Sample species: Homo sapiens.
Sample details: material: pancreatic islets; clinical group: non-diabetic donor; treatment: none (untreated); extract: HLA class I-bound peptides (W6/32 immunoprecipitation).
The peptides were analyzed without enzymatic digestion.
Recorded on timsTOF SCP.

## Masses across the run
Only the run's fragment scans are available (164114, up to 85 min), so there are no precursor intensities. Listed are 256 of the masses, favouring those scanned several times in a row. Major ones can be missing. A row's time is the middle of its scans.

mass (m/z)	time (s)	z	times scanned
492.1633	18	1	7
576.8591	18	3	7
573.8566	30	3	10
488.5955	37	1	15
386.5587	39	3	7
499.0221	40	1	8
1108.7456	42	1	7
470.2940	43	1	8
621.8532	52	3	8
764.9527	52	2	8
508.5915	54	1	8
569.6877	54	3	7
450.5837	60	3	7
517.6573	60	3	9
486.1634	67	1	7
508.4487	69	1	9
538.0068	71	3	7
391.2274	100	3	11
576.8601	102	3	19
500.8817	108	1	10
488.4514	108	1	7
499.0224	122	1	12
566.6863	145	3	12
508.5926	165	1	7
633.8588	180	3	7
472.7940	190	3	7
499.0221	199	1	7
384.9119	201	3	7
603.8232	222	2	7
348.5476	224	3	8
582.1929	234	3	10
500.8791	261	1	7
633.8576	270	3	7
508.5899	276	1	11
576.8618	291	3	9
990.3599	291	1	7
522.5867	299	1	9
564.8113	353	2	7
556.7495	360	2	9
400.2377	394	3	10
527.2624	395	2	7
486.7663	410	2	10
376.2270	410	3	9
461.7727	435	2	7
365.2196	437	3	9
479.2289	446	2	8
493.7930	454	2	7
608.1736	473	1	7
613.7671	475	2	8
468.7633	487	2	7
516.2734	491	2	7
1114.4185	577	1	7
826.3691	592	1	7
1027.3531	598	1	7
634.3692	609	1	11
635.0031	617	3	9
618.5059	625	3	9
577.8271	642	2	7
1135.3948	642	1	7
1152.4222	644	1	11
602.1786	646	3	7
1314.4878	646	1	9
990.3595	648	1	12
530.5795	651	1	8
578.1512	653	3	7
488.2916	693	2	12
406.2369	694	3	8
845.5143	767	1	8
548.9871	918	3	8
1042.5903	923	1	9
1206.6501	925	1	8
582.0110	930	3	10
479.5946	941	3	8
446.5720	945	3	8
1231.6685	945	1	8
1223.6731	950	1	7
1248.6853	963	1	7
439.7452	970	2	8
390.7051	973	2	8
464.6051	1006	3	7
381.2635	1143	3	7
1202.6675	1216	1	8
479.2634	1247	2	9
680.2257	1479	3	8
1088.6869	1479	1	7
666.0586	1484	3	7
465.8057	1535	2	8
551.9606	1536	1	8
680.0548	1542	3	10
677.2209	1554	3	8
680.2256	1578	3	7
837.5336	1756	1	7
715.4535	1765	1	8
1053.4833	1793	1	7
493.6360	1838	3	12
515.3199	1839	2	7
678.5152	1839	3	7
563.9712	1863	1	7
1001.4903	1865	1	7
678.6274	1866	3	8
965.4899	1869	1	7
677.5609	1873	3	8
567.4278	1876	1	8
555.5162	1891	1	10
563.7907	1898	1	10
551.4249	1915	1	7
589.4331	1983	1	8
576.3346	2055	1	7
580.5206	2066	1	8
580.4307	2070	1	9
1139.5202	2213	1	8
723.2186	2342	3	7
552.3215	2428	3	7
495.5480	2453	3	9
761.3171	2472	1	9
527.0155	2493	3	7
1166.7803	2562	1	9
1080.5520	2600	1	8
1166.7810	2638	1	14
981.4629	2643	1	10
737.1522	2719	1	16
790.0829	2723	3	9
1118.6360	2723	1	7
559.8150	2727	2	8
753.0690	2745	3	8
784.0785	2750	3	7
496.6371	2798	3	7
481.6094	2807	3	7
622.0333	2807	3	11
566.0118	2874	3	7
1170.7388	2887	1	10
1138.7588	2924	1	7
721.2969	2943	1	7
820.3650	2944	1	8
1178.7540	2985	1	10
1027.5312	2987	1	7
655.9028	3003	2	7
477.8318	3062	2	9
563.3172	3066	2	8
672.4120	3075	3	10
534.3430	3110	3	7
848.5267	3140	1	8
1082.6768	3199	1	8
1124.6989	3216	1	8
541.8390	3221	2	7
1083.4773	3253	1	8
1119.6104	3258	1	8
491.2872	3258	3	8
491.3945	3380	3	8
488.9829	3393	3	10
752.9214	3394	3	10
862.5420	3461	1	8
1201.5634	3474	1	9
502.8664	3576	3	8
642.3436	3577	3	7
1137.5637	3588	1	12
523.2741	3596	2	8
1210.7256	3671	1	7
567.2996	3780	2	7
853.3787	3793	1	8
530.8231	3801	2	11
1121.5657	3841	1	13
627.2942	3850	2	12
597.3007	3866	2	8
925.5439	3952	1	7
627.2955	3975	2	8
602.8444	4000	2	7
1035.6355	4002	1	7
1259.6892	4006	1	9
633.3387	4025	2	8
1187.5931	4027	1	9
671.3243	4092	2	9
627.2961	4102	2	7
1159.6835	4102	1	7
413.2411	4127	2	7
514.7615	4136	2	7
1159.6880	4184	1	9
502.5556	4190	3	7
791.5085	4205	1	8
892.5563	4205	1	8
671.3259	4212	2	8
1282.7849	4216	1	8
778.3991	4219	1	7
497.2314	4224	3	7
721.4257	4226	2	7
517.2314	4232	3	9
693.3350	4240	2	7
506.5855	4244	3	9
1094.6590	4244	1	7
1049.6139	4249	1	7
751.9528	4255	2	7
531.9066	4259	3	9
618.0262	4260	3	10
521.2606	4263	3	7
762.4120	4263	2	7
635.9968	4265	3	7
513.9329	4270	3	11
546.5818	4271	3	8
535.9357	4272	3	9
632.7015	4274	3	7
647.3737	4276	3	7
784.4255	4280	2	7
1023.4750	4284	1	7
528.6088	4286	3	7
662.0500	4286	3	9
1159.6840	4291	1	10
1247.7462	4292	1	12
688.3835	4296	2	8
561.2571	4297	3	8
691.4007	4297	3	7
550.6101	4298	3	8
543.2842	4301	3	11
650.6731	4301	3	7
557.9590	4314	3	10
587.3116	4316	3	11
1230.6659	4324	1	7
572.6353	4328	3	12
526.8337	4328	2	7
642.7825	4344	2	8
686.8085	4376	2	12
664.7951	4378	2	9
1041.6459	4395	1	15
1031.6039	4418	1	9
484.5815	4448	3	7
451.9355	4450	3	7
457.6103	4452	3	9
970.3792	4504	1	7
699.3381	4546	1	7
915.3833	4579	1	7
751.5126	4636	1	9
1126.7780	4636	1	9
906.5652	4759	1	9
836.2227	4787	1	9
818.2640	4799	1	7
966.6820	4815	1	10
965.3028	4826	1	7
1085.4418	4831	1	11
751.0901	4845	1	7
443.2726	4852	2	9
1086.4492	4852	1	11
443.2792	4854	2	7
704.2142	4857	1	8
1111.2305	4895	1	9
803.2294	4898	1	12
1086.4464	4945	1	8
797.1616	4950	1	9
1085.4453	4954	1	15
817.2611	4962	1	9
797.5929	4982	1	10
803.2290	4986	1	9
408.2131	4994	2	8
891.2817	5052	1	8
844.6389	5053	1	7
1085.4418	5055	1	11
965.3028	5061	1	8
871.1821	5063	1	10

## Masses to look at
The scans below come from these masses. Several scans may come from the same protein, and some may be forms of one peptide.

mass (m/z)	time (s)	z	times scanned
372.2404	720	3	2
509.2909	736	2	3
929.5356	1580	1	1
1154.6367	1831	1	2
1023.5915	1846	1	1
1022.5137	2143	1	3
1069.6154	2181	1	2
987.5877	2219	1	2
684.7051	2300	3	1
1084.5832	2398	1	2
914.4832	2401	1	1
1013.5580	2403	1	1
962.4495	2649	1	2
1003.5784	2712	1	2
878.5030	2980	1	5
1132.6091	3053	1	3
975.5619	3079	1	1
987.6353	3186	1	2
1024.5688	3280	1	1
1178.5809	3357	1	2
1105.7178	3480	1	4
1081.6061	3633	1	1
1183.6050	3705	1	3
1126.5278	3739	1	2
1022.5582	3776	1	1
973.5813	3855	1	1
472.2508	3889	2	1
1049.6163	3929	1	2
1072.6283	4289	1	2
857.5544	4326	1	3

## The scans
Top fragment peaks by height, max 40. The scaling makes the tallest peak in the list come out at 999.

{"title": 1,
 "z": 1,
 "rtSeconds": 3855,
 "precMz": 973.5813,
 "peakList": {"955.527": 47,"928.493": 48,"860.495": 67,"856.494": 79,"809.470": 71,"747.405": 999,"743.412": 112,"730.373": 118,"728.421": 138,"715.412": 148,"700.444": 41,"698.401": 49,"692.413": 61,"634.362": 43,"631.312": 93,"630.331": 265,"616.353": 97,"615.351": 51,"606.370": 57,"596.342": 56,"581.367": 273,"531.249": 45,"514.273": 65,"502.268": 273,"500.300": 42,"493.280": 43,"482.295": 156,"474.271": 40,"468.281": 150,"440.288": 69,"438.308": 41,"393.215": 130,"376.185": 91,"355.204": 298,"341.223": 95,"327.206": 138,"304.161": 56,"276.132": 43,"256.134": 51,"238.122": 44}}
Explained peaks: 238.122 = internal PTG-H2O | 256.134 = internal PTG | 276.132 = internal FQ | 304.161 = internal GVF | 355.204 = internal PTGV | 393.215 = y3 | 474.271 = y4-H2O | 482.295 = b5 | 502.268 = internal PTGVF | 581.367 = b6 | 630.331 = internal PTGVFQ | 730.373 = y7-NH3 | 747.405 = y7 | 856.494 = b8 | 860.495 = y8
Likeliest peptide: LLPTGVFQV 99%
From: PHD finger protein 11 (PHF11, Q9UIL8)

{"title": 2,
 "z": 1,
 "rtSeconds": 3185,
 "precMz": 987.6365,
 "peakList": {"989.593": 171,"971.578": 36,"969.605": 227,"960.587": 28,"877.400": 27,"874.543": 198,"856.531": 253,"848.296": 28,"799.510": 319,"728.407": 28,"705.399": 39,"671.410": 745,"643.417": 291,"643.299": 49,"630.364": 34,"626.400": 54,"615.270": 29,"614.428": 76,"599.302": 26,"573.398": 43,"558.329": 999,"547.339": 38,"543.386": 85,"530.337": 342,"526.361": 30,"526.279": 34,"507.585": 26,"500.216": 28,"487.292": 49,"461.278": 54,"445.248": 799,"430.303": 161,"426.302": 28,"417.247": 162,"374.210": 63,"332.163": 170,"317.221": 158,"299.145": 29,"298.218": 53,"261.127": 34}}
Explained peaks: 261.127 = internal PY | 298.218 = internal ALI | 317.221 = y3 | 332.163 = internal PYA | 374.210 = b3 | 417.247 = a4 | 426.302 = internal ALIK | 430.303 = y4 | 445.248 = b4 | 461.278 = internal YALI | 526.361 = y5-NH3 | 530.337 = a5 | 543.386 = y5 | 558.329 = b5 | 614.428 = y6 | 643.417 = a6 | 671.410 = b6 | 799.510 = b7 | 856.531 = b8 | 874.543 = y8 | 969.605 = precursor-H2O
Likeliest peptide: LPYALIKGI 99%
From: Cystic fibrosis transmembrane conductance regulator (CFTR, P13569)

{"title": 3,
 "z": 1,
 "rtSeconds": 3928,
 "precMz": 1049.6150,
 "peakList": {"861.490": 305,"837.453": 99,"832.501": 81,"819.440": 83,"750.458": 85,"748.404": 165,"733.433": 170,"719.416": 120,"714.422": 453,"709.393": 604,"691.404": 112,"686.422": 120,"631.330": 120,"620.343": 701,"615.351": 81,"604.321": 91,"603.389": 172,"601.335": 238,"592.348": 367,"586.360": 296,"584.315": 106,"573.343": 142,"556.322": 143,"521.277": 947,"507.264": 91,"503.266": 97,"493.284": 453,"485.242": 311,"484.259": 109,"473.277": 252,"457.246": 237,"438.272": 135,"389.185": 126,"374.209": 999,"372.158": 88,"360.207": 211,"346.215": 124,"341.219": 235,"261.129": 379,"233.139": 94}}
Explained peaks: 341.219 = b3 | 374.209 = internal PYI | 389.185 = internal QPY | 438.272 = b4 | 521.277 = internal PYIF | 573.343 = a5 | 584.315 = b5-NH3 | 601.335 = b5 | 620.343 = internal PYIFV | 686.422 = a6 | 709.393 = y6 | 714.422 = b6 | 837.453 = y7 | 861.490 = b7
Likeliest peptide: VLQPYIFVA 99%
From: Cystic fibrosis transmembrane conductance regulator (CFTR, P13569)

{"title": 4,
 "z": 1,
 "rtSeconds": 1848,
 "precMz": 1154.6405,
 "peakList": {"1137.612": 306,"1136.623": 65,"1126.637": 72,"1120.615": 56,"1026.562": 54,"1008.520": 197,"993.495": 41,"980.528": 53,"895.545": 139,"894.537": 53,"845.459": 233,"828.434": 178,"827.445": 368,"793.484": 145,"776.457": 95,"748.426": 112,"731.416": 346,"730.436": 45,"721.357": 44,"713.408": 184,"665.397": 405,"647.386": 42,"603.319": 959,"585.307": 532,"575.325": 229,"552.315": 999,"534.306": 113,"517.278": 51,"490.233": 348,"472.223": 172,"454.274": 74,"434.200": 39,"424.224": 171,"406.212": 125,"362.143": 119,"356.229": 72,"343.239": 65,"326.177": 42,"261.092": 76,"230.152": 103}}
Explained peaks: 230.152 = internal TK | 261.092 = b2 | 343.239 = internal TKI | 356.229 = internal IKN | 362.143 = b3 | 406.212 = y3-H2O | 424.224 = y3 | 472.223 = b4-H2O | 490.233 = b4 | 534.306 = y4-H2O | 552.315 = y4 | 575.325 = a5 | 585.307 = b5-H2O | 603.319 = b5 | 665.397 = y5 | 713.408 = b6-H2O | 731.416 = b6 | 776.457 = y6-NH3 | 793.484 = y6 | 827.445 = b7-H2O | 828.434 = b7-NH3 | 845.459 = b7 | 894.537 = y7 | 980.528 = a8 | 1008.520 = b8 | 1136.623 = precursor-H2O | 1137.612 = precursor-NH3
Likeliest peptide: METKIKNYK 99%
From: Cytochrome c oxidase subunit 6B1 (COX6B1, P14854)

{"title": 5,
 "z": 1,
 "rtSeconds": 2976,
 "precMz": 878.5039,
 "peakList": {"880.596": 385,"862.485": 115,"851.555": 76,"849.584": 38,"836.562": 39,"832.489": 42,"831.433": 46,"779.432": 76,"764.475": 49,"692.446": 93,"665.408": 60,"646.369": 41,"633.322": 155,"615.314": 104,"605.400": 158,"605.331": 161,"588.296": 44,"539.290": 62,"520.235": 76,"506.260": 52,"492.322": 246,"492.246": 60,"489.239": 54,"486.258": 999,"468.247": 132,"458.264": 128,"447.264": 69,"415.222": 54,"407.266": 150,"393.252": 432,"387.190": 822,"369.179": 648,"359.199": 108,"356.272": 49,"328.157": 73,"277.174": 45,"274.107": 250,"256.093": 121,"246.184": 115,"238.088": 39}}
Explained peaks: 246.184 = y2 | 274.107 = b3 | 359.199 = a4 | 369.179 = b4-H2O | 387.190 = b4 | 393.252 = y3 | 447.264 = internal SLVF | 458.264 = a5 | 468.247 = b5-H2O | 486.258 = b5 | 492.322 = y4 | 605.331 = a6 | 605.400 = y5 | 615.314 = b6-H2O | 633.322 = b6 | 692.446 = y6
Likeliest peptide: DASLVFKV 99%
From: ATP-binding cassette sub-family E member 1 (ABCE1, P61221)

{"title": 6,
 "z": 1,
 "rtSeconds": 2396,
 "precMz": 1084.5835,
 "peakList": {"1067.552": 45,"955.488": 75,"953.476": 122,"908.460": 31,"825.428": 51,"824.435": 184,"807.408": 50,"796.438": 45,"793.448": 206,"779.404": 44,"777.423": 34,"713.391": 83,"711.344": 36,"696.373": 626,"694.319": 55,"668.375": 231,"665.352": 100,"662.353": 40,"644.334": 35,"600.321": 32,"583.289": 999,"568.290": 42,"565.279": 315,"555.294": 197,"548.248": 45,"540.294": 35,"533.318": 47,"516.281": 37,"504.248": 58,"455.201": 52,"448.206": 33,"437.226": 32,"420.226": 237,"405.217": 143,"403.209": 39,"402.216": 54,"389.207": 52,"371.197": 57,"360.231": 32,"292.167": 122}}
Explained peaks: 292.167 = internal YK | 371.197 = y3-H2O | 389.207 = y3 | 402.216 = b4-H2O | 405.217 = internal YIQ | 420.226 = b4 | 533.318 = internal KYIQ | 555.294 = a5 | 565.279 = b5-H2O | 583.289 = b5 | 665.352 = y5 | 668.375 = a6 | 696.373 = b6 | 793.448 = y6 | 796.438 = a7 | 807.408 = b7-NH3 | 824.435 = b7 | 825.428 = b7 13C | 953.476 = b8 | 1067.552 = precursor-NH3
Likeliest peptide: GAYKYIQEL 98%
From: Large ribosomal subunit protein eL15 (RPL15, P61313)

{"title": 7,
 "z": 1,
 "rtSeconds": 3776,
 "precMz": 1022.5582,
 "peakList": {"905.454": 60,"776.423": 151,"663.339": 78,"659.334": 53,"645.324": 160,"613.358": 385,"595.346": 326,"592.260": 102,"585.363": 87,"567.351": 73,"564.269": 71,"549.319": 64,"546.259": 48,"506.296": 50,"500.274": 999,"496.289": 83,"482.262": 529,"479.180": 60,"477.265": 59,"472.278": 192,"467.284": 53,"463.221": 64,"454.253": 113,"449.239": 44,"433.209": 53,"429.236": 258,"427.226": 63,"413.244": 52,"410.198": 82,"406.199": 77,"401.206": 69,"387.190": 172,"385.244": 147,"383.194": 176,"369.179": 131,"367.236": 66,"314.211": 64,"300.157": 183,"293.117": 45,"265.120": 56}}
Explained peaks: 265.120 = internal YE-CO | 293.117 = internal YE | 300.157 = internal LDA | 314.211 = b3 | 406.199 = internal IYE | 410.198 = y3 | 413.244 = internal LDAI | 429.236 = b4 | 463.221 = internal DAIY | 472.278 = a5 | 482.262 = b5-H2O | 500.274 = b5 | 585.363 = a6 | 595.346 = b6-H2O | 613.358 = b6 | 776.423 = b7
Likeliest peptide: TVLDAIYEV 99%
From: Tigger transposable element-derived protein 2 (TIGD2, Q4W5G0)

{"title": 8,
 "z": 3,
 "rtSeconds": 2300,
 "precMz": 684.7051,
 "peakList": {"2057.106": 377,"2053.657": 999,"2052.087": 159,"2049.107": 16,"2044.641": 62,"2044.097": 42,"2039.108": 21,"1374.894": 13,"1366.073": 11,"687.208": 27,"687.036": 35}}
Explained peaks: no assignments
Likeliest peptide: no peptide assigned

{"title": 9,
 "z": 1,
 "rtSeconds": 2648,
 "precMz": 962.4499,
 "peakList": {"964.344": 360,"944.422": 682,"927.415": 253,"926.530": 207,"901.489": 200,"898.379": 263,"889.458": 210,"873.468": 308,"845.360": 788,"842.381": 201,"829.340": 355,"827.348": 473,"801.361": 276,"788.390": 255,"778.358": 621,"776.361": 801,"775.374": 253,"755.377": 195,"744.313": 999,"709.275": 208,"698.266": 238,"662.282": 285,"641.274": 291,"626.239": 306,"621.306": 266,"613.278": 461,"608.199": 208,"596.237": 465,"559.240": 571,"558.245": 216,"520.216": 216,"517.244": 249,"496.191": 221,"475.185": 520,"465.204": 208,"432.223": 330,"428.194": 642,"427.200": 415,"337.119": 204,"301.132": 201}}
Explained peaks: 427.200 = internal PSGGQ | 428.194 = b4 | 517.244 = y5-H2O | 613.278 = b6 | 662.282 = y7-NH3 | 744.313 = b7 | 776.361 = y8 | 827.348 = b8-H2O | 845.360 = b8 | 944.422 = precursor-H2O
Likeliest peptide: WPSGGQMTV 99%
From: Cystic fibrosis transmembrane conductance regulator (CFTR, P13569)

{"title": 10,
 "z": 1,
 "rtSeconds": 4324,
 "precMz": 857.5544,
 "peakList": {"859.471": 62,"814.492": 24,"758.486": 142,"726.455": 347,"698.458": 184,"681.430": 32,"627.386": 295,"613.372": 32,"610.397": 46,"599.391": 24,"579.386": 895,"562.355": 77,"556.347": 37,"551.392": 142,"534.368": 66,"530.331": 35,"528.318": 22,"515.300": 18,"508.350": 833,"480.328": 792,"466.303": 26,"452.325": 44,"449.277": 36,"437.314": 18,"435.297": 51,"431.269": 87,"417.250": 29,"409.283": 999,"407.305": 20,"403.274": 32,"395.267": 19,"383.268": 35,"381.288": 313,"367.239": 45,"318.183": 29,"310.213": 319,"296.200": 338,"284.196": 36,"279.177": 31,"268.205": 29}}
Explained peaks: 268.205 = a3 | 279.177 = y2 | 284.196 = internal IVA | 296.200 = b3 | 310.213 = internal PVI | 318.183 = internal VAF | 381.288 = a4 | 383.268 = internal VIVA | 409.283 = b4 | 431.269 = y4-H2O | 449.277 = y4 | 508.350 = b5 | 551.392 = a6 | 562.355 = y5 | 579.386 = b6 | 627.386 = internal PVIVAF | 698.458 = a7 | 726.455 = b7 | 758.486 = y7
Likeliest peptide: VPVIVAFI 99%
From: Cystic fibrosis transmembrane conductance regulator (CFTR, P13569)

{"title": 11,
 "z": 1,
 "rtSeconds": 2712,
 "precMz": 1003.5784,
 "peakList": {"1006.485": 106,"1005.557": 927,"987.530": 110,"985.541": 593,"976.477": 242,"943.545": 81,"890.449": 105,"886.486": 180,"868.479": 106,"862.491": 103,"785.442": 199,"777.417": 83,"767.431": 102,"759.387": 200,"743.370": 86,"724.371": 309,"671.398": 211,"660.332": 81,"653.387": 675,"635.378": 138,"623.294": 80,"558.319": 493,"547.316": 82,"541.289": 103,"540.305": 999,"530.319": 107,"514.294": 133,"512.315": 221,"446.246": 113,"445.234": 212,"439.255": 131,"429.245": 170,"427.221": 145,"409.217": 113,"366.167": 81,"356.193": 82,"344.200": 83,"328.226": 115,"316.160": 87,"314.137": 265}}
Explained peaks: 328.226 = b3 | 429.245 = y4-NH3 | 439.255 = b4-H2O | 445.234 = internal LTET | 446.246 = y4 | 530.319 = a5 | 540.305 = b5-H2O | 547.316 = y5 | 558.319 = b5 | 653.387 = b6-H2O | 671.398 = b6 | 759.387 = y7-H2O | 767.431 = b7-H2O | 777.417 = y7 | 785.442 = b7 | 868.479 = b8-H2O | 886.486 = b8 | 890.449 = y8 | 985.541 = precursor-H2O
Likeliest peptide: ILTETINTV 99%
From: General vesicular transport factor p115 (USO1, O60763)

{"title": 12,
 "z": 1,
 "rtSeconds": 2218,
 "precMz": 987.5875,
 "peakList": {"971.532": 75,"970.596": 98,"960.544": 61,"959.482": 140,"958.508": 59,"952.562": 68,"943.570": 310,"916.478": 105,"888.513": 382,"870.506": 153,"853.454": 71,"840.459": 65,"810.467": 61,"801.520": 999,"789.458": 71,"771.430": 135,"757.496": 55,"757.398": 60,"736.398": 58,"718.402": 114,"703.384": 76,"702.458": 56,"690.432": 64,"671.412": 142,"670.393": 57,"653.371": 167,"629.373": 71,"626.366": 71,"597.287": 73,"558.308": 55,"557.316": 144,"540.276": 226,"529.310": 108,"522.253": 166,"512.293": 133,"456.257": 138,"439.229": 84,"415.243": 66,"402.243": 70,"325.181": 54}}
Explained peaks: 439.229 = b4-NH3 | 456.257 = b4 | 529.310 = a5 | 540.276 = b5-NH3 | 557.316 = b5 | 653.371 = b6-NH3 | 670.393 = b6 | 671.412 = y6-NH3 | 771.430 = b7 | 801.520 = y7 | 870.506 = b8
Likeliest peptide: GEIRTITVV 95%
From: Pre-mRNA-splicing factor RBM22 (RBM22, Q9NW64)

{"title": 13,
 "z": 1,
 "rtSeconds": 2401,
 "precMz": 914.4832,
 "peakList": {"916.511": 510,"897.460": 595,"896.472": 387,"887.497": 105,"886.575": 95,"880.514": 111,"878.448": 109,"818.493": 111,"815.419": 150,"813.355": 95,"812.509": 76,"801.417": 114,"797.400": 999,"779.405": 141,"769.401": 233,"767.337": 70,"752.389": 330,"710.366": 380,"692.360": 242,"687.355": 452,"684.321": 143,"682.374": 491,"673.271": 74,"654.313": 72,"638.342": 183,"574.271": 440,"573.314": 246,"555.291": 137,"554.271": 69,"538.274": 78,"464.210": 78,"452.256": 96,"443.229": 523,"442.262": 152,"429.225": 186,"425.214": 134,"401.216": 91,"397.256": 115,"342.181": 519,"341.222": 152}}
Explained peaks: 341.222 = b3 | 342.181 = y3 | 425.214 = y4-H2O | 443.229 = y4 | 573.314 = b5 | 574.271 = y5 | 682.374 = a6 | 687.355 = y6 | 692.360 = b6-H2O | 710.366 = b6 | 769.401 = a7 | 797.400 = b7 | 896.472 = precursor-H2O | 897.460 = precursor-NH3
Likeliest peptide: LNLMTHSV 99%
From: Cystic fibrosis transmembrane conductance regulator (CFTR, P13569)

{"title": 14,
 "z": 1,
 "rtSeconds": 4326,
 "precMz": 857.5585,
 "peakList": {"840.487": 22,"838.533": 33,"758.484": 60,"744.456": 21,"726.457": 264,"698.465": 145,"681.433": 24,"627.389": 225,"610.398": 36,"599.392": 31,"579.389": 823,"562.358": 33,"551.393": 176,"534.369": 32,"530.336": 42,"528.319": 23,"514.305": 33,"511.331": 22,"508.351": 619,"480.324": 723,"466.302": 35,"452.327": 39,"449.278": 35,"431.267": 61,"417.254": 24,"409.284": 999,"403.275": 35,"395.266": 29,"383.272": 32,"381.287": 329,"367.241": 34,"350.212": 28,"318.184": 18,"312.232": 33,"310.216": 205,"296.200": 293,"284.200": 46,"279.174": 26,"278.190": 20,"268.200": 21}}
Same precursor as scan 10 and at about the same time. Shared peaks include that scan's b4, b5, b6, b7, y2, y4, y5 and y7.
Explained peaks: 268.200 = a3 | 279.174 = y2 | 284.200 = internal IVA | 296.200 = b3 | 310.216 = internal PVI | 312.232 = internal VIV | 318.184 = internal VAF | 350.212 = y3 | 381.287 = a4 | 383.272 = internal VIVA | 409.284 = b4 | 431.267 = y4-H2O | 449.278 = y4 | 480.324 = internal PVIVA | 508.351 = b5 | 551.393 = a6 | 562.358 = y5 | 579.389 = b6 | 627.389 = internal PVIVAF | 698.465 = a7 | 726.457 = b7 | 758.484 = y7
Likeliest peptide: VPVIVAFI 99%
From: Cystic fibrosis transmembrane conductance regulator (CFTR, P13569)

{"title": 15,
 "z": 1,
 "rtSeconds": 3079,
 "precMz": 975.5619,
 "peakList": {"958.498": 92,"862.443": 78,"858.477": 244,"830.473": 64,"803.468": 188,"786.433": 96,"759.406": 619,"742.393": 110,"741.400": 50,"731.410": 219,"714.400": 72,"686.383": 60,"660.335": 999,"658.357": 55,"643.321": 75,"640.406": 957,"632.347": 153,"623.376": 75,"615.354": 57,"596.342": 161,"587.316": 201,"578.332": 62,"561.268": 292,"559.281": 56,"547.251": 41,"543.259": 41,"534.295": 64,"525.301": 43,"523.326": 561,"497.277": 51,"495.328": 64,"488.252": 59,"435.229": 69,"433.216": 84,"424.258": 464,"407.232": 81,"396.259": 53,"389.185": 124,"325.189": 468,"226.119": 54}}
Explained peaks: 226.119 = internal PQ | 325.189 = internal PQV | 389.185 = internal YPQ | 424.258 = internal PQVV | 488.252 = internal YPQV | 523.326 = internal PQVVV | 543.259 = b5-H2O | 561.268 = b5 | 623.376 = y6-NH3 | 632.347 = a6 | 640.406 = y6 | 660.335 = b6 | 731.410 = a7 | 741.400 = b7-H2O | 759.406 = b7 | 786.433 = y7-NH3 | 803.468 = y7 | 830.473 = a8 | 858.477 = b8
Likeliest peptide: TAYPQVVVV 99%
From: Beta-citrylglutamate synthase B (RIMKLB, Q9ULI2)

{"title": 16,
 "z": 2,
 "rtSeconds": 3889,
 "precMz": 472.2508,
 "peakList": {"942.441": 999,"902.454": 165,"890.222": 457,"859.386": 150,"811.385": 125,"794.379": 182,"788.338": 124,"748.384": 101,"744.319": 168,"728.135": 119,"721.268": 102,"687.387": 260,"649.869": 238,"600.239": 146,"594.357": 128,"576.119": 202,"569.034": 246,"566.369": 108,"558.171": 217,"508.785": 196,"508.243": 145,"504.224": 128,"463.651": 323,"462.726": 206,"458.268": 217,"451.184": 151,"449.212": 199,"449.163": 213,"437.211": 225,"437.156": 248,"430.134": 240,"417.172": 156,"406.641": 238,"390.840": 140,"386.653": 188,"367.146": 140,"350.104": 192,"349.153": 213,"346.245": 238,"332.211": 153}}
Explained peaks: no assignments
Likeliest peptide: unassigned

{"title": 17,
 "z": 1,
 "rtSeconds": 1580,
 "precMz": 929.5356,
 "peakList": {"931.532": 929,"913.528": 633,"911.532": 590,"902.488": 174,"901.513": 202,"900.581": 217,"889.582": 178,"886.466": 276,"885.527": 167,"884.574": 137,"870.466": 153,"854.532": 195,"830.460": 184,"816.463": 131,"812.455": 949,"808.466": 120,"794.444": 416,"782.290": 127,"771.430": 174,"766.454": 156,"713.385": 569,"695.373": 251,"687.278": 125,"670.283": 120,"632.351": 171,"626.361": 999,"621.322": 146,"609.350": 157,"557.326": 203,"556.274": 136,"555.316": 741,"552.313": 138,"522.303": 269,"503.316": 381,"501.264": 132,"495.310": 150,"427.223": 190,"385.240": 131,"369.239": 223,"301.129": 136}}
Explained peaks: 427.223 = b4 | 503.316 = y5 | 555.316 = b5 | 626.361 = b6 | 632.351 = y6 | 695.373 = b7-H2O | 713.385 = b7 | 794.444 = b8-H2O | 812.455 = b8 | 911.532 = precursor-H2O
Likeliest peptide: SPLEKASVV 99%
From: Cystic fibrosis transmembrane conductance regulator (CFTR, P13569)

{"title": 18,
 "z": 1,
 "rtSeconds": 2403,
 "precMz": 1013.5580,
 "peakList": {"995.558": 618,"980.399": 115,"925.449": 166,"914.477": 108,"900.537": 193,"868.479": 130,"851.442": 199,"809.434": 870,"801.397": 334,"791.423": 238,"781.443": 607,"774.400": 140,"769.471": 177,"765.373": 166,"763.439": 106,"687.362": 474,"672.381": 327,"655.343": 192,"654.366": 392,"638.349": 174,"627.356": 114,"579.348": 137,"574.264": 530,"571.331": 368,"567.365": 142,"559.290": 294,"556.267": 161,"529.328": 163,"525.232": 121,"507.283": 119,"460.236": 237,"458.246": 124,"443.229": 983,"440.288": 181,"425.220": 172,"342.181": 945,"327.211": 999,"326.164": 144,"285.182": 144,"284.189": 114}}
Against scan 13, this peptide measures about 99.07 Da heavier. Recurring here: that scan's y3, y4, y5 and y6. Moved by the same mass: that scan's b3 to 440.288 (b4 here), b5 to 672.381 (b6 here), b6 to 809.434 (b7 here).
Explained peaks: 327.211 = b3 | 342.181 = y3 | 425.220 = y4-H2O | 440.288 = b4 | 443.229 = y4 | 556.267 = y5-H2O | 571.331 = b5 | 574.264 = y5 | 654.366 = b6-H2O | 655.343 = b6-NH3 | 672.381 = b6 | 687.362 = y6 | 781.443 = a7 | 791.423 = b7-H2O | 801.397 = y7 | 809.434 = b7 | 914.477 = y8 | 995.558 = precursor-H2O
Likeliest peptide: VLNLMTHSV 99%
From: Cystic fibrosis transmembrane conductance regulator (CFTR, P13569)

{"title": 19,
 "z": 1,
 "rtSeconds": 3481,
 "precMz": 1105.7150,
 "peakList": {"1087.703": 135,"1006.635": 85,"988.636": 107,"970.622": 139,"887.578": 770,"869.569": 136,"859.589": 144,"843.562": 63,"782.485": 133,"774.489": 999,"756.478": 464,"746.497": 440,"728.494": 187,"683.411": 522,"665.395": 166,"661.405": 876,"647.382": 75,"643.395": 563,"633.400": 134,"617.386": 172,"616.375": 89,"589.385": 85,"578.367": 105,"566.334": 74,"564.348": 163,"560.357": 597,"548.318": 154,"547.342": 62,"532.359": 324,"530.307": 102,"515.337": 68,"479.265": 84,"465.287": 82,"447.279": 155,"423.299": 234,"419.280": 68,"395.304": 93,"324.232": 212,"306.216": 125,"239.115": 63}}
Explained peaks: 239.115 = internal HT | 324.232 = b3 | 395.304 = a4 | 423.299 = b4 | 447.279 = internal PLVH | 465.287 = internal HTLI | 532.359 = a5 | 548.318 = internal PLVHT | 560.357 = b5 | 643.395 = b6-H2O | 661.405 = b6 | 665.395 = y6-H2O | 683.411 = y6 | 746.497 = a7 | 756.478 = b7-H2O | 774.489 = b7 | 782.485 = y7 | 859.589 = a8 | 869.569 = b8-H2O | 887.578 = b8 | 970.622 = b9-H2O | 988.636 = b9 | 1087.703 = precursor-H2O
Likeliest peptide: LPLVHTLITV 99%
From: Cystic fibrosis transmembrane conductance regulator (CFTR, P13569)

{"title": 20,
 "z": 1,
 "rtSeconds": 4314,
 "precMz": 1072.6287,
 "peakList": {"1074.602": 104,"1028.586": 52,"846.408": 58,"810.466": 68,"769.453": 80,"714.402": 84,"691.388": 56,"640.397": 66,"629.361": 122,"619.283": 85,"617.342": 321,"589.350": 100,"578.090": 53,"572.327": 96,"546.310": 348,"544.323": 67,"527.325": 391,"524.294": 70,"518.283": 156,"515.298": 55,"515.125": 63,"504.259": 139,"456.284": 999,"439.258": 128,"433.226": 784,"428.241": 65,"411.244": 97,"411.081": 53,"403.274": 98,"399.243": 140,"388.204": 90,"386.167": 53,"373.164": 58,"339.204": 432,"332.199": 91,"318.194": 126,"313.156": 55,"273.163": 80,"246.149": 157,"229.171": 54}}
Explained peaks: 246.149 = y2 | 339.204 = internal PLQ | 399.243 = internal VWI | 433.226 = b3 | 439.258 = y4-NH3 | 456.284 = y4 | 527.325 = y5 | 546.310 = b4 | 589.350 = a5 | 617.342 = b5 | 640.397 = y6 | 714.402 = b6
Likeliest peptide: FVWIAPLQV 99%
From: Cystic fibrosis transmembrane conductance regulator (CFTR, P13569)

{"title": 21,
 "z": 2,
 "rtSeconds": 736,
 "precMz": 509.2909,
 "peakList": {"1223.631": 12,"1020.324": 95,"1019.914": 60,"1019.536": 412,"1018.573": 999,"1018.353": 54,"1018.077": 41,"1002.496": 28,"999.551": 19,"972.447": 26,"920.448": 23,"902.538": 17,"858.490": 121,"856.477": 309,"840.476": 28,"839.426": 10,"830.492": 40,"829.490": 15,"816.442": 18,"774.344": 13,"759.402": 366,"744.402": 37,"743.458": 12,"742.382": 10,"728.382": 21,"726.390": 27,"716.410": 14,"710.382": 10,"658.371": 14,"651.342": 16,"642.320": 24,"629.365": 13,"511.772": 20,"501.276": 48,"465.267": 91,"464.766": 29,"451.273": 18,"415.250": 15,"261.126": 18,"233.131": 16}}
Explained peaks: no assignments
Likeliest peptide: none found

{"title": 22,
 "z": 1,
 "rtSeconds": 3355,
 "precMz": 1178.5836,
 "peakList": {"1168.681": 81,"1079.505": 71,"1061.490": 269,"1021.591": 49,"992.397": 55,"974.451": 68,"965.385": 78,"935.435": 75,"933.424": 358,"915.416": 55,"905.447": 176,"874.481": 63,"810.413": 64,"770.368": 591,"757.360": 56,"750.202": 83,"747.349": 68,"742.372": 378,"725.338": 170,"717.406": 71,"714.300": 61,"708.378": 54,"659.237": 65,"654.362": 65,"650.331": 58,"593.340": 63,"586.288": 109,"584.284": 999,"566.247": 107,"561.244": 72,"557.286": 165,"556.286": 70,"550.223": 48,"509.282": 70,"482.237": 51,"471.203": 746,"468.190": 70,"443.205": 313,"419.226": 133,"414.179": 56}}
Explained peaks: 414.179 = internal EFH | 443.205 = a4 | 471.203 = b4 | 556.286 = a5 | 584.284 = b5 | 708.378 = y5 | 742.372 = a6 | 770.368 = b6 | 905.447 = a7 | 915.416 = b7-H2O | 933.424 = b7 | 1061.490 = b8
Likeliest peptide: GEFHLWYQV 99%
From: Tetratricopeptide repeat protein 7A (TTC7A, Q9ULT0)

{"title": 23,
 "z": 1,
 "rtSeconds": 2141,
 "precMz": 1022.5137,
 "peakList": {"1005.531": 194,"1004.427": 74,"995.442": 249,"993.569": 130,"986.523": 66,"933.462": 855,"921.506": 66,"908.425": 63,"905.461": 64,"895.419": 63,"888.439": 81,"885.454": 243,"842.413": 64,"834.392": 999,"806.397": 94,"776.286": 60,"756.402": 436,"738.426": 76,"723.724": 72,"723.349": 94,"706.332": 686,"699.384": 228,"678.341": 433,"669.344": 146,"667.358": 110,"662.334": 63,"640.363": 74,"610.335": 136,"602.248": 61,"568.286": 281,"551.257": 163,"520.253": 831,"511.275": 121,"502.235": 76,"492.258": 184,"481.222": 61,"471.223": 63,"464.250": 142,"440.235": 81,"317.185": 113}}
Explained peaks: 317.185 = y3 | 440.235 = internal GPVW | 492.258 = a5 | 511.275 = internal PVWQ | 520.253 = b5 | 610.335 = internal PVWQV | 678.341 = a6 | 699.384 = y6 | 706.332 = b6 | 756.402 = y7 | 806.397 = a7 | 834.392 = b7 | 885.454 = y8 | 905.461 = a8 | 933.462 = b8
Likeliest peptide: HEGPVWQVA 99%
From: Protein SEC13 homolog (SEC13, P55735)

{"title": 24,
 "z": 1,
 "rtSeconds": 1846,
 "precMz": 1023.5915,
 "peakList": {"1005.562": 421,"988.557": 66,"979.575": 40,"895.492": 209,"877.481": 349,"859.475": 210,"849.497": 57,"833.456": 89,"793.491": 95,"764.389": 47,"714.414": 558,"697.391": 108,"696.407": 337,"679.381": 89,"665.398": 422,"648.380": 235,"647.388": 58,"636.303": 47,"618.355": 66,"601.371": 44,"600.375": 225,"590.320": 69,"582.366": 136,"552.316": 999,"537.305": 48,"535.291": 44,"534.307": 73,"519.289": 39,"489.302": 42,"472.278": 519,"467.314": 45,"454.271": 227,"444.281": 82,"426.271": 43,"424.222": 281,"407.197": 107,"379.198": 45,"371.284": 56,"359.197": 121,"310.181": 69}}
Against scan 4, this peptide measures about 131.05 Da lighter. Shared peaks include that scan's y3, y4, y5 and y6. Shifted by that mass: that scan's b5 to 472.278 (b4 here), b6 to 600.375 (b5 here), b7 to 714.414 (b6 here), b8 to 877.481 (b7 here).
Explained peaks: 310.181 = y2 | 359.197 = b3 | 424.222 = y3 | 444.281 = a4 | 454.271 = b4-H2O | 472.278 = b4 | 519.289 = internal IKNY | 534.307 = y4-H2O | 535.291 = y4-NH3 | 552.316 = y4 | 582.366 = b5-H2O | 600.375 = b5 | 601.371 = b5 13C | 648.380 = y5-NH3 | 665.398 = y5 | 696.407 = b6-H2O | 697.391 = b6-NH3 | 714.414 = b6 | 793.491 = y6 | 849.497 = a7 | 859.475 = b7-H2O | 877.481 = b7 | 1005.562 = precursor-H2O
Likeliest peptide: ETKIKNYK 99%
From: Cytochrome c oxidase subunit 6B1 (COX6B1, P14854)

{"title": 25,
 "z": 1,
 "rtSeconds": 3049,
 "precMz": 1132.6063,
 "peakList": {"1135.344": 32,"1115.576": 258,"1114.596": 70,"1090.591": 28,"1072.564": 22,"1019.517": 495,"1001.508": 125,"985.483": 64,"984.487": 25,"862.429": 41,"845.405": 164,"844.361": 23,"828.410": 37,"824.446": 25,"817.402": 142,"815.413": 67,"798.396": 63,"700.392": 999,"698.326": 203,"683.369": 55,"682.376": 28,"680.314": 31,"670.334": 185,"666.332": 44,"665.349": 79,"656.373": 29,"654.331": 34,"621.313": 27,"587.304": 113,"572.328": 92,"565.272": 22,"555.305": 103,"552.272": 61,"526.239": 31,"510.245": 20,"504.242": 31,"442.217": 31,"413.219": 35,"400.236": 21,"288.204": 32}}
Explained peaks: 288.204 = y2 | 504.242 = internal LFDQ | 555.305 = y4-NH3 | 572.328 = y4 | 670.334 = a6 | 680.314 = b6-H2O | 683.369 = y5-NH3 | 698.326 = b6 | 700.392 = y5 | 798.396 = y6-NH3 | 815.413 = y6 | 817.402 = a7 | 845.405 = b7 | 984.487 = b8-NH3 | 1001.508 = b8 | 1114.596 = precursor-H2O | 1115.576 = precursor-NH3
Likeliest peptide: GLFDQHFRL 99%
From: Nischarin (NISCH, Q9Y2I1)

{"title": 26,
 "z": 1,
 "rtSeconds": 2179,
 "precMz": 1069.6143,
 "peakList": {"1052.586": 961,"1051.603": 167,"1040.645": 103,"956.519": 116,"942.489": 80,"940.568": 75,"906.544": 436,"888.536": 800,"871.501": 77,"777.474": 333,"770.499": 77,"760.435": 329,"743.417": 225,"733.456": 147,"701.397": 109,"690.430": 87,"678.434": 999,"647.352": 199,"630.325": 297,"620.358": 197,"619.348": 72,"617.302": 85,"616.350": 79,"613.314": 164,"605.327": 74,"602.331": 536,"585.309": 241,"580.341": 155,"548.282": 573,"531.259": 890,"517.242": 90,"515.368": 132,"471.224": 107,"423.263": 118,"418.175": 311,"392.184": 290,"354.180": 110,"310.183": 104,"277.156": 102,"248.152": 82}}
Explained peaks: 277.156 = b2 | 310.183 = y2 | 392.184 = b3 | 423.263 = y3 | 531.259 = b4-NH3 | 548.282 = b4 | 630.325 = b5-NH3 | 647.352 = b5 | 678.434 = y5 | 743.417 = b6-NH3 | 760.435 = b6 | 871.501 = b7-NH3 | 888.536 = b7 | 956.519 = y7 | 1051.603 = precursor-H2O | 1052.586 = precursor-NH3
Likeliest peptide: LYDRVLKY 99%
From: Signal recognition particle subunit SRP68 (SRP68, Q9UHB9)

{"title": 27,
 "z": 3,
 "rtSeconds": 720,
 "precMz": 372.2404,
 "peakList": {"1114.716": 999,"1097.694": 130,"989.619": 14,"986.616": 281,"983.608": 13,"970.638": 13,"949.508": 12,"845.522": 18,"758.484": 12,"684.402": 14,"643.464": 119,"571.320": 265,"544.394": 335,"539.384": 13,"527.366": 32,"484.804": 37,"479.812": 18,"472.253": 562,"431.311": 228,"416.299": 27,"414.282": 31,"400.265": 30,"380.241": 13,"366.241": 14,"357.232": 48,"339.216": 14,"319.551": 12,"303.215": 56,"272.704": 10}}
Explained peaks: 272.704 = y4++ | 303.215 = y2 | 339.216 = b3-H2O | 357.232 = b3 | 366.241 = precursor-H2O+++ | 414.282 = y3-NH3 | 431.311 = y3 | 472.253 = b4 | 479.812 = y8++ | 484.804 = b8++ | 527.366 = y4-NH3 | 544.394 = y4 | 571.320 = b5 | 643.464 = y5 | 684.402 = b6 | 758.484 = y6 | 845.522 = y7 | 1114.716 = precursor
Likeliest peptide: RLSDVLKRK 99%
From: E3 ubiquitin-protein ligase TRIP12 (TRIP12, Q14669)

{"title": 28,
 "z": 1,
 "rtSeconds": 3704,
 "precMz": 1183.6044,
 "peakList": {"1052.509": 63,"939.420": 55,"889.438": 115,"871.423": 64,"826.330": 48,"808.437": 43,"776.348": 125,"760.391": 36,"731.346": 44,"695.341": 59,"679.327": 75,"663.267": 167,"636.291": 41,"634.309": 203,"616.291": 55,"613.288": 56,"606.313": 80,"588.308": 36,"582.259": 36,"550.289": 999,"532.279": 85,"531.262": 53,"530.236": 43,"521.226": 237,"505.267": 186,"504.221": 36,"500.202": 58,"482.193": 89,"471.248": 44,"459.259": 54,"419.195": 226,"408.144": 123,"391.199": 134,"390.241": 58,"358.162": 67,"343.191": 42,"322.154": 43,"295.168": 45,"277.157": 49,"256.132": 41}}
Explained peaks: 256.132 = internal PSA | 277.157 = b2 | 295.168 = y2 | 358.162 = internal IDE | 390.241 = b3 | 419.195 = internal PSAY | 471.248 = internal LIDE | 505.267 = b4 | 532.279 = y5-H2O | 550.289 = y5 | 606.313 = a5 | 616.291 = b5-H2O | 634.309 = b5 | 679.327 = y6 | 731.346 = b6 | 776.348 = y7-H2O | 871.423 = b8-H2O | 889.438 = b8 | 1052.509 = b9
Likeliest peptide: YLIDEPSAYL 99%
From: ATP-binding cassette sub-family E member 1 (ABCE1, P61221)

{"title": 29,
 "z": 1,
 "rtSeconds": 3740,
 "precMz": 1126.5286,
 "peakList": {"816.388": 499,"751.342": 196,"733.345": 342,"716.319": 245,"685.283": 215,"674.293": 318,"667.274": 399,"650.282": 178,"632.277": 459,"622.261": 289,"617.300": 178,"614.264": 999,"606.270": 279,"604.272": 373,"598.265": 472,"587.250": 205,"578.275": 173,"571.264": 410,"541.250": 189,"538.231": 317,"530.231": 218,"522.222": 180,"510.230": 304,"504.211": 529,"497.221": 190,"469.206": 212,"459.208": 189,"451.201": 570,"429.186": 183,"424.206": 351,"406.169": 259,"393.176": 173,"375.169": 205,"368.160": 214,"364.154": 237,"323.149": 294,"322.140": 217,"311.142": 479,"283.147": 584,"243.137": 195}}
Explained peaks: 243.137 = y2-H2O | 283.147 = a2 | 311.142 = b2 | 322.140 = internal YGT | 364.154 = internal FSE | 368.160 = internal FYG | 393.176 = internal GTFS | 469.206 = internal FYGT | 578.275 = y5-H2O | 604.272 = a5 | 614.264 = b5-H2O | 632.277 = b5 | 816.388 = y7
Likeliest peptide: YFYGTFSEL 90%
From: Cystic fibrosis transmembrane conductance regulator (CFTR, P13569)

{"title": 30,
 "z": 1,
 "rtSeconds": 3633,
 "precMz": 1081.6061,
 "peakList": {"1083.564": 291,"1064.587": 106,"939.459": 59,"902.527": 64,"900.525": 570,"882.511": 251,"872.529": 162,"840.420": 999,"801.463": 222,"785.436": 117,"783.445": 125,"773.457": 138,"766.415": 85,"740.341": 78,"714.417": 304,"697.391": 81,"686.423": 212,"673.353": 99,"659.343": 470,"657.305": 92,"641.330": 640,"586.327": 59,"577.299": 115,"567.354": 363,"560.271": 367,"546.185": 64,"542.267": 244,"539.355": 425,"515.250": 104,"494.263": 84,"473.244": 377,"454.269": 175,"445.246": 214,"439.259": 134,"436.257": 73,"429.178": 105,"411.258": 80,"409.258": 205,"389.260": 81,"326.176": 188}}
Explained peaks: 326.176 = internal LPD | 436.257 = b4-H2O | 439.259 = internal LPDI | 454.269 = b4 | 473.244 = internal PDIF | 515.250 = y4 | 539.355 = a5 | 560.271 = internal PDIFS | 567.354 = b5 | 659.343 = internal PDIFSV | 686.423 = a6 | 697.391 = b6-NH3 | 714.417 = b6 | 773.457 = a7 | 783.445 = b7-H2O | 801.463 = b7 | 840.420 = y7 | 872.529 = a8 | 882.511 = b8-H2O | 900.525 = b8
Likeliest peptide: KLPDIFSVY 99%
From: E3 ubiquitin-protein ligase TRIP12 (TRIP12, Q14669)

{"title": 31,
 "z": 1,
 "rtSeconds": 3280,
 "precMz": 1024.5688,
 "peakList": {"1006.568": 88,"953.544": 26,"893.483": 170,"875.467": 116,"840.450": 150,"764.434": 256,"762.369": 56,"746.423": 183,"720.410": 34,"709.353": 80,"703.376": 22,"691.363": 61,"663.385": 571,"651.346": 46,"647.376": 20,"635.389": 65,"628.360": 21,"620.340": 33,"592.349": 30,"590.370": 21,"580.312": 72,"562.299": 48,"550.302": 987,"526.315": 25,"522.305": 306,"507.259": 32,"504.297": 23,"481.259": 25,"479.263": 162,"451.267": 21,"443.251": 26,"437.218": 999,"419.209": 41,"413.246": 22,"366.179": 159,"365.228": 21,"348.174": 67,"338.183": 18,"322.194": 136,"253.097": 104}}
Explained peaks: 253.097 = internal HD | 322.194 = b3 | 366.179 = internal LHD | 419.209 = b4-H2O | 437.218 = b4 | 443.251 = internal DILT | 479.263 = internal LHDI | 522.305 = a5 | 550.302 = b5 | 635.389 = a6 | 663.385 = b6 | 746.423 = b7-H2O | 764.434 = b7 | 840.450 = y7 | 875.467 = b8-H2O | 893.483 = b8 | 953.544 = y8 | 1006.568 = precursor-H2O
Likeliest peptide: ALHDILTEI 99%
From: Replication factor C subunit 5 (RFC5, P40937)

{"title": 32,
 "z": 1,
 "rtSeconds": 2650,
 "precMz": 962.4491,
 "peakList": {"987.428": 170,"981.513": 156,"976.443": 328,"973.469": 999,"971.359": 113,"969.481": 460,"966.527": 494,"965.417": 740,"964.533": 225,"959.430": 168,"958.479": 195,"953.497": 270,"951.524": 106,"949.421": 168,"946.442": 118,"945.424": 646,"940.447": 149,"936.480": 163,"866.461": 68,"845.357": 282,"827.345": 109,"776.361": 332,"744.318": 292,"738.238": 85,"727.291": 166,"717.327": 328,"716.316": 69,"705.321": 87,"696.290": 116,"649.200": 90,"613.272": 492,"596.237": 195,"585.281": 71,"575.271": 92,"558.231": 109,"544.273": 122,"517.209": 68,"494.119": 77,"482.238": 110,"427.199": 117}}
Same precursor as scan 9 and at about the same time. Shared peaks include that scan's b6, b7, b8 and y8.
Explained peaks: 427.199 = internal PSGGQ | 558.231 = internal PSGGQM | 575.271 = y6-NH3 | 585.281 = a6 | 596.237 = b6-NH3 | 613.272 = b6 | 716.316 = a7 | 727.291 = b7-NH3 | 744.318 = b7 | 776.361 = y8 | 827.345 = b8-H2O | 845.357 = b8 | 945.424 = precursor-NH3 | 946.442 = precursor-NH3 13C
Likeliest peptide: WPSGGQMTV 99%
From: Cystic fibrosis transmembrane conductance regulator (CFTR, P13569)

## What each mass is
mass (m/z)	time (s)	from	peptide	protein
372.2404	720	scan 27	RLSDVLKRK	TRIP12
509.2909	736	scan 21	unknown	-
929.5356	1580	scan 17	SPLEKASVV	CFTR
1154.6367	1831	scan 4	METKIKNYK	COX6B1
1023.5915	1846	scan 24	ETKIKNYK	COX6B1
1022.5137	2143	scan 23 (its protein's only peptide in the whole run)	HEGPVWQVA	SEC13 (rests on one peptide)
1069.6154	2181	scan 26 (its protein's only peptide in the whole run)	LYDRVLKY	SRP68 (rests on one peptide)
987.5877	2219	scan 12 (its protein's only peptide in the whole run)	GEIRTITVV	RBM22 (rests on one peptide)
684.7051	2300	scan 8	unknown	-
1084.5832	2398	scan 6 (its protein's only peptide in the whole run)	GAYKYIQEL	RPL15 (rests on one peptide)
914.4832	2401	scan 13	LNLMTHSV	CFTR
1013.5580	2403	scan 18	VLNLMTHSV	CFTR
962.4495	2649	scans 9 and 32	WPSGGQMTV	CFTR
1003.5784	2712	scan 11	ILTETINTV	USO1
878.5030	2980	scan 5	DASLVFKV	ABCE1
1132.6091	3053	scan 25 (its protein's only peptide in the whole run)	GLFDQHFRL	NISCH (rests on one peptide)
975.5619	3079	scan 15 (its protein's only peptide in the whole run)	TAYPQVVVV	RIMKLB (rests on one peptide)
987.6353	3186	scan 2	LPYALIKGI	CFTR
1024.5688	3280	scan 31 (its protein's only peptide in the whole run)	ALHDILTEI	RFC5 (rests on one peptide)
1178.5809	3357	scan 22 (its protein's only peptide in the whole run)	GEFHLWYQV	TTC7A (rests on one peptide)
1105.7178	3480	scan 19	LPLVHTLITV	CFTR
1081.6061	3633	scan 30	KLPDIFSVY	TRIP12
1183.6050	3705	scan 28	YLIDEPSAYL	ABCE1
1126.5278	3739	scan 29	YFYGTFSEL	CFTR
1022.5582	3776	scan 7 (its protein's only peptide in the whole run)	TVLDAIYEV	TIGD2 (rests on one peptide)
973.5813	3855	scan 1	LLPTGVFQV	PHF11
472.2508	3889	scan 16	unknown	-
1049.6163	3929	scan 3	VLQPYIFVA	CFTR
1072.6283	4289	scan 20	FVWIAPLQV	CFTR
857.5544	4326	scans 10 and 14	VPVIVAFI	CFTR

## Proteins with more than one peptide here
- Scans 2, 3, 9, 10, 13, 14, 17, 18, 19, 20, 29 and 32: 10 peptides of Cystic fibrosis transmembrane conductance regulator (CFTR, P13569). These scans cover residues 4-12, 200-208, 323-331, 625-633, 769-777, 935-944, 1010-1018, 1020-1027 and 1204-1212 of its 1480 residues.
- Scans 4 and 24: 2 peptides of Cytochrome c oxidase subunit 6B1 (COX6B1, P14854). These scans cover residues 5-13 of its 86 residues.
- Scans 5 and 28: 2 peptides of ATP-binding cassette sub-family E member 1 (ABCE1, P61221). These scans cover residues 326-333 and 483-492 of its 599 residues.
- Scans 27 and 30: 2 peptides of E3 ubiquitin-protein ligase TRIP12 (TRIP12, Q14669). These scans cover residues 912-920 and 995-1003 of its 1992 residues.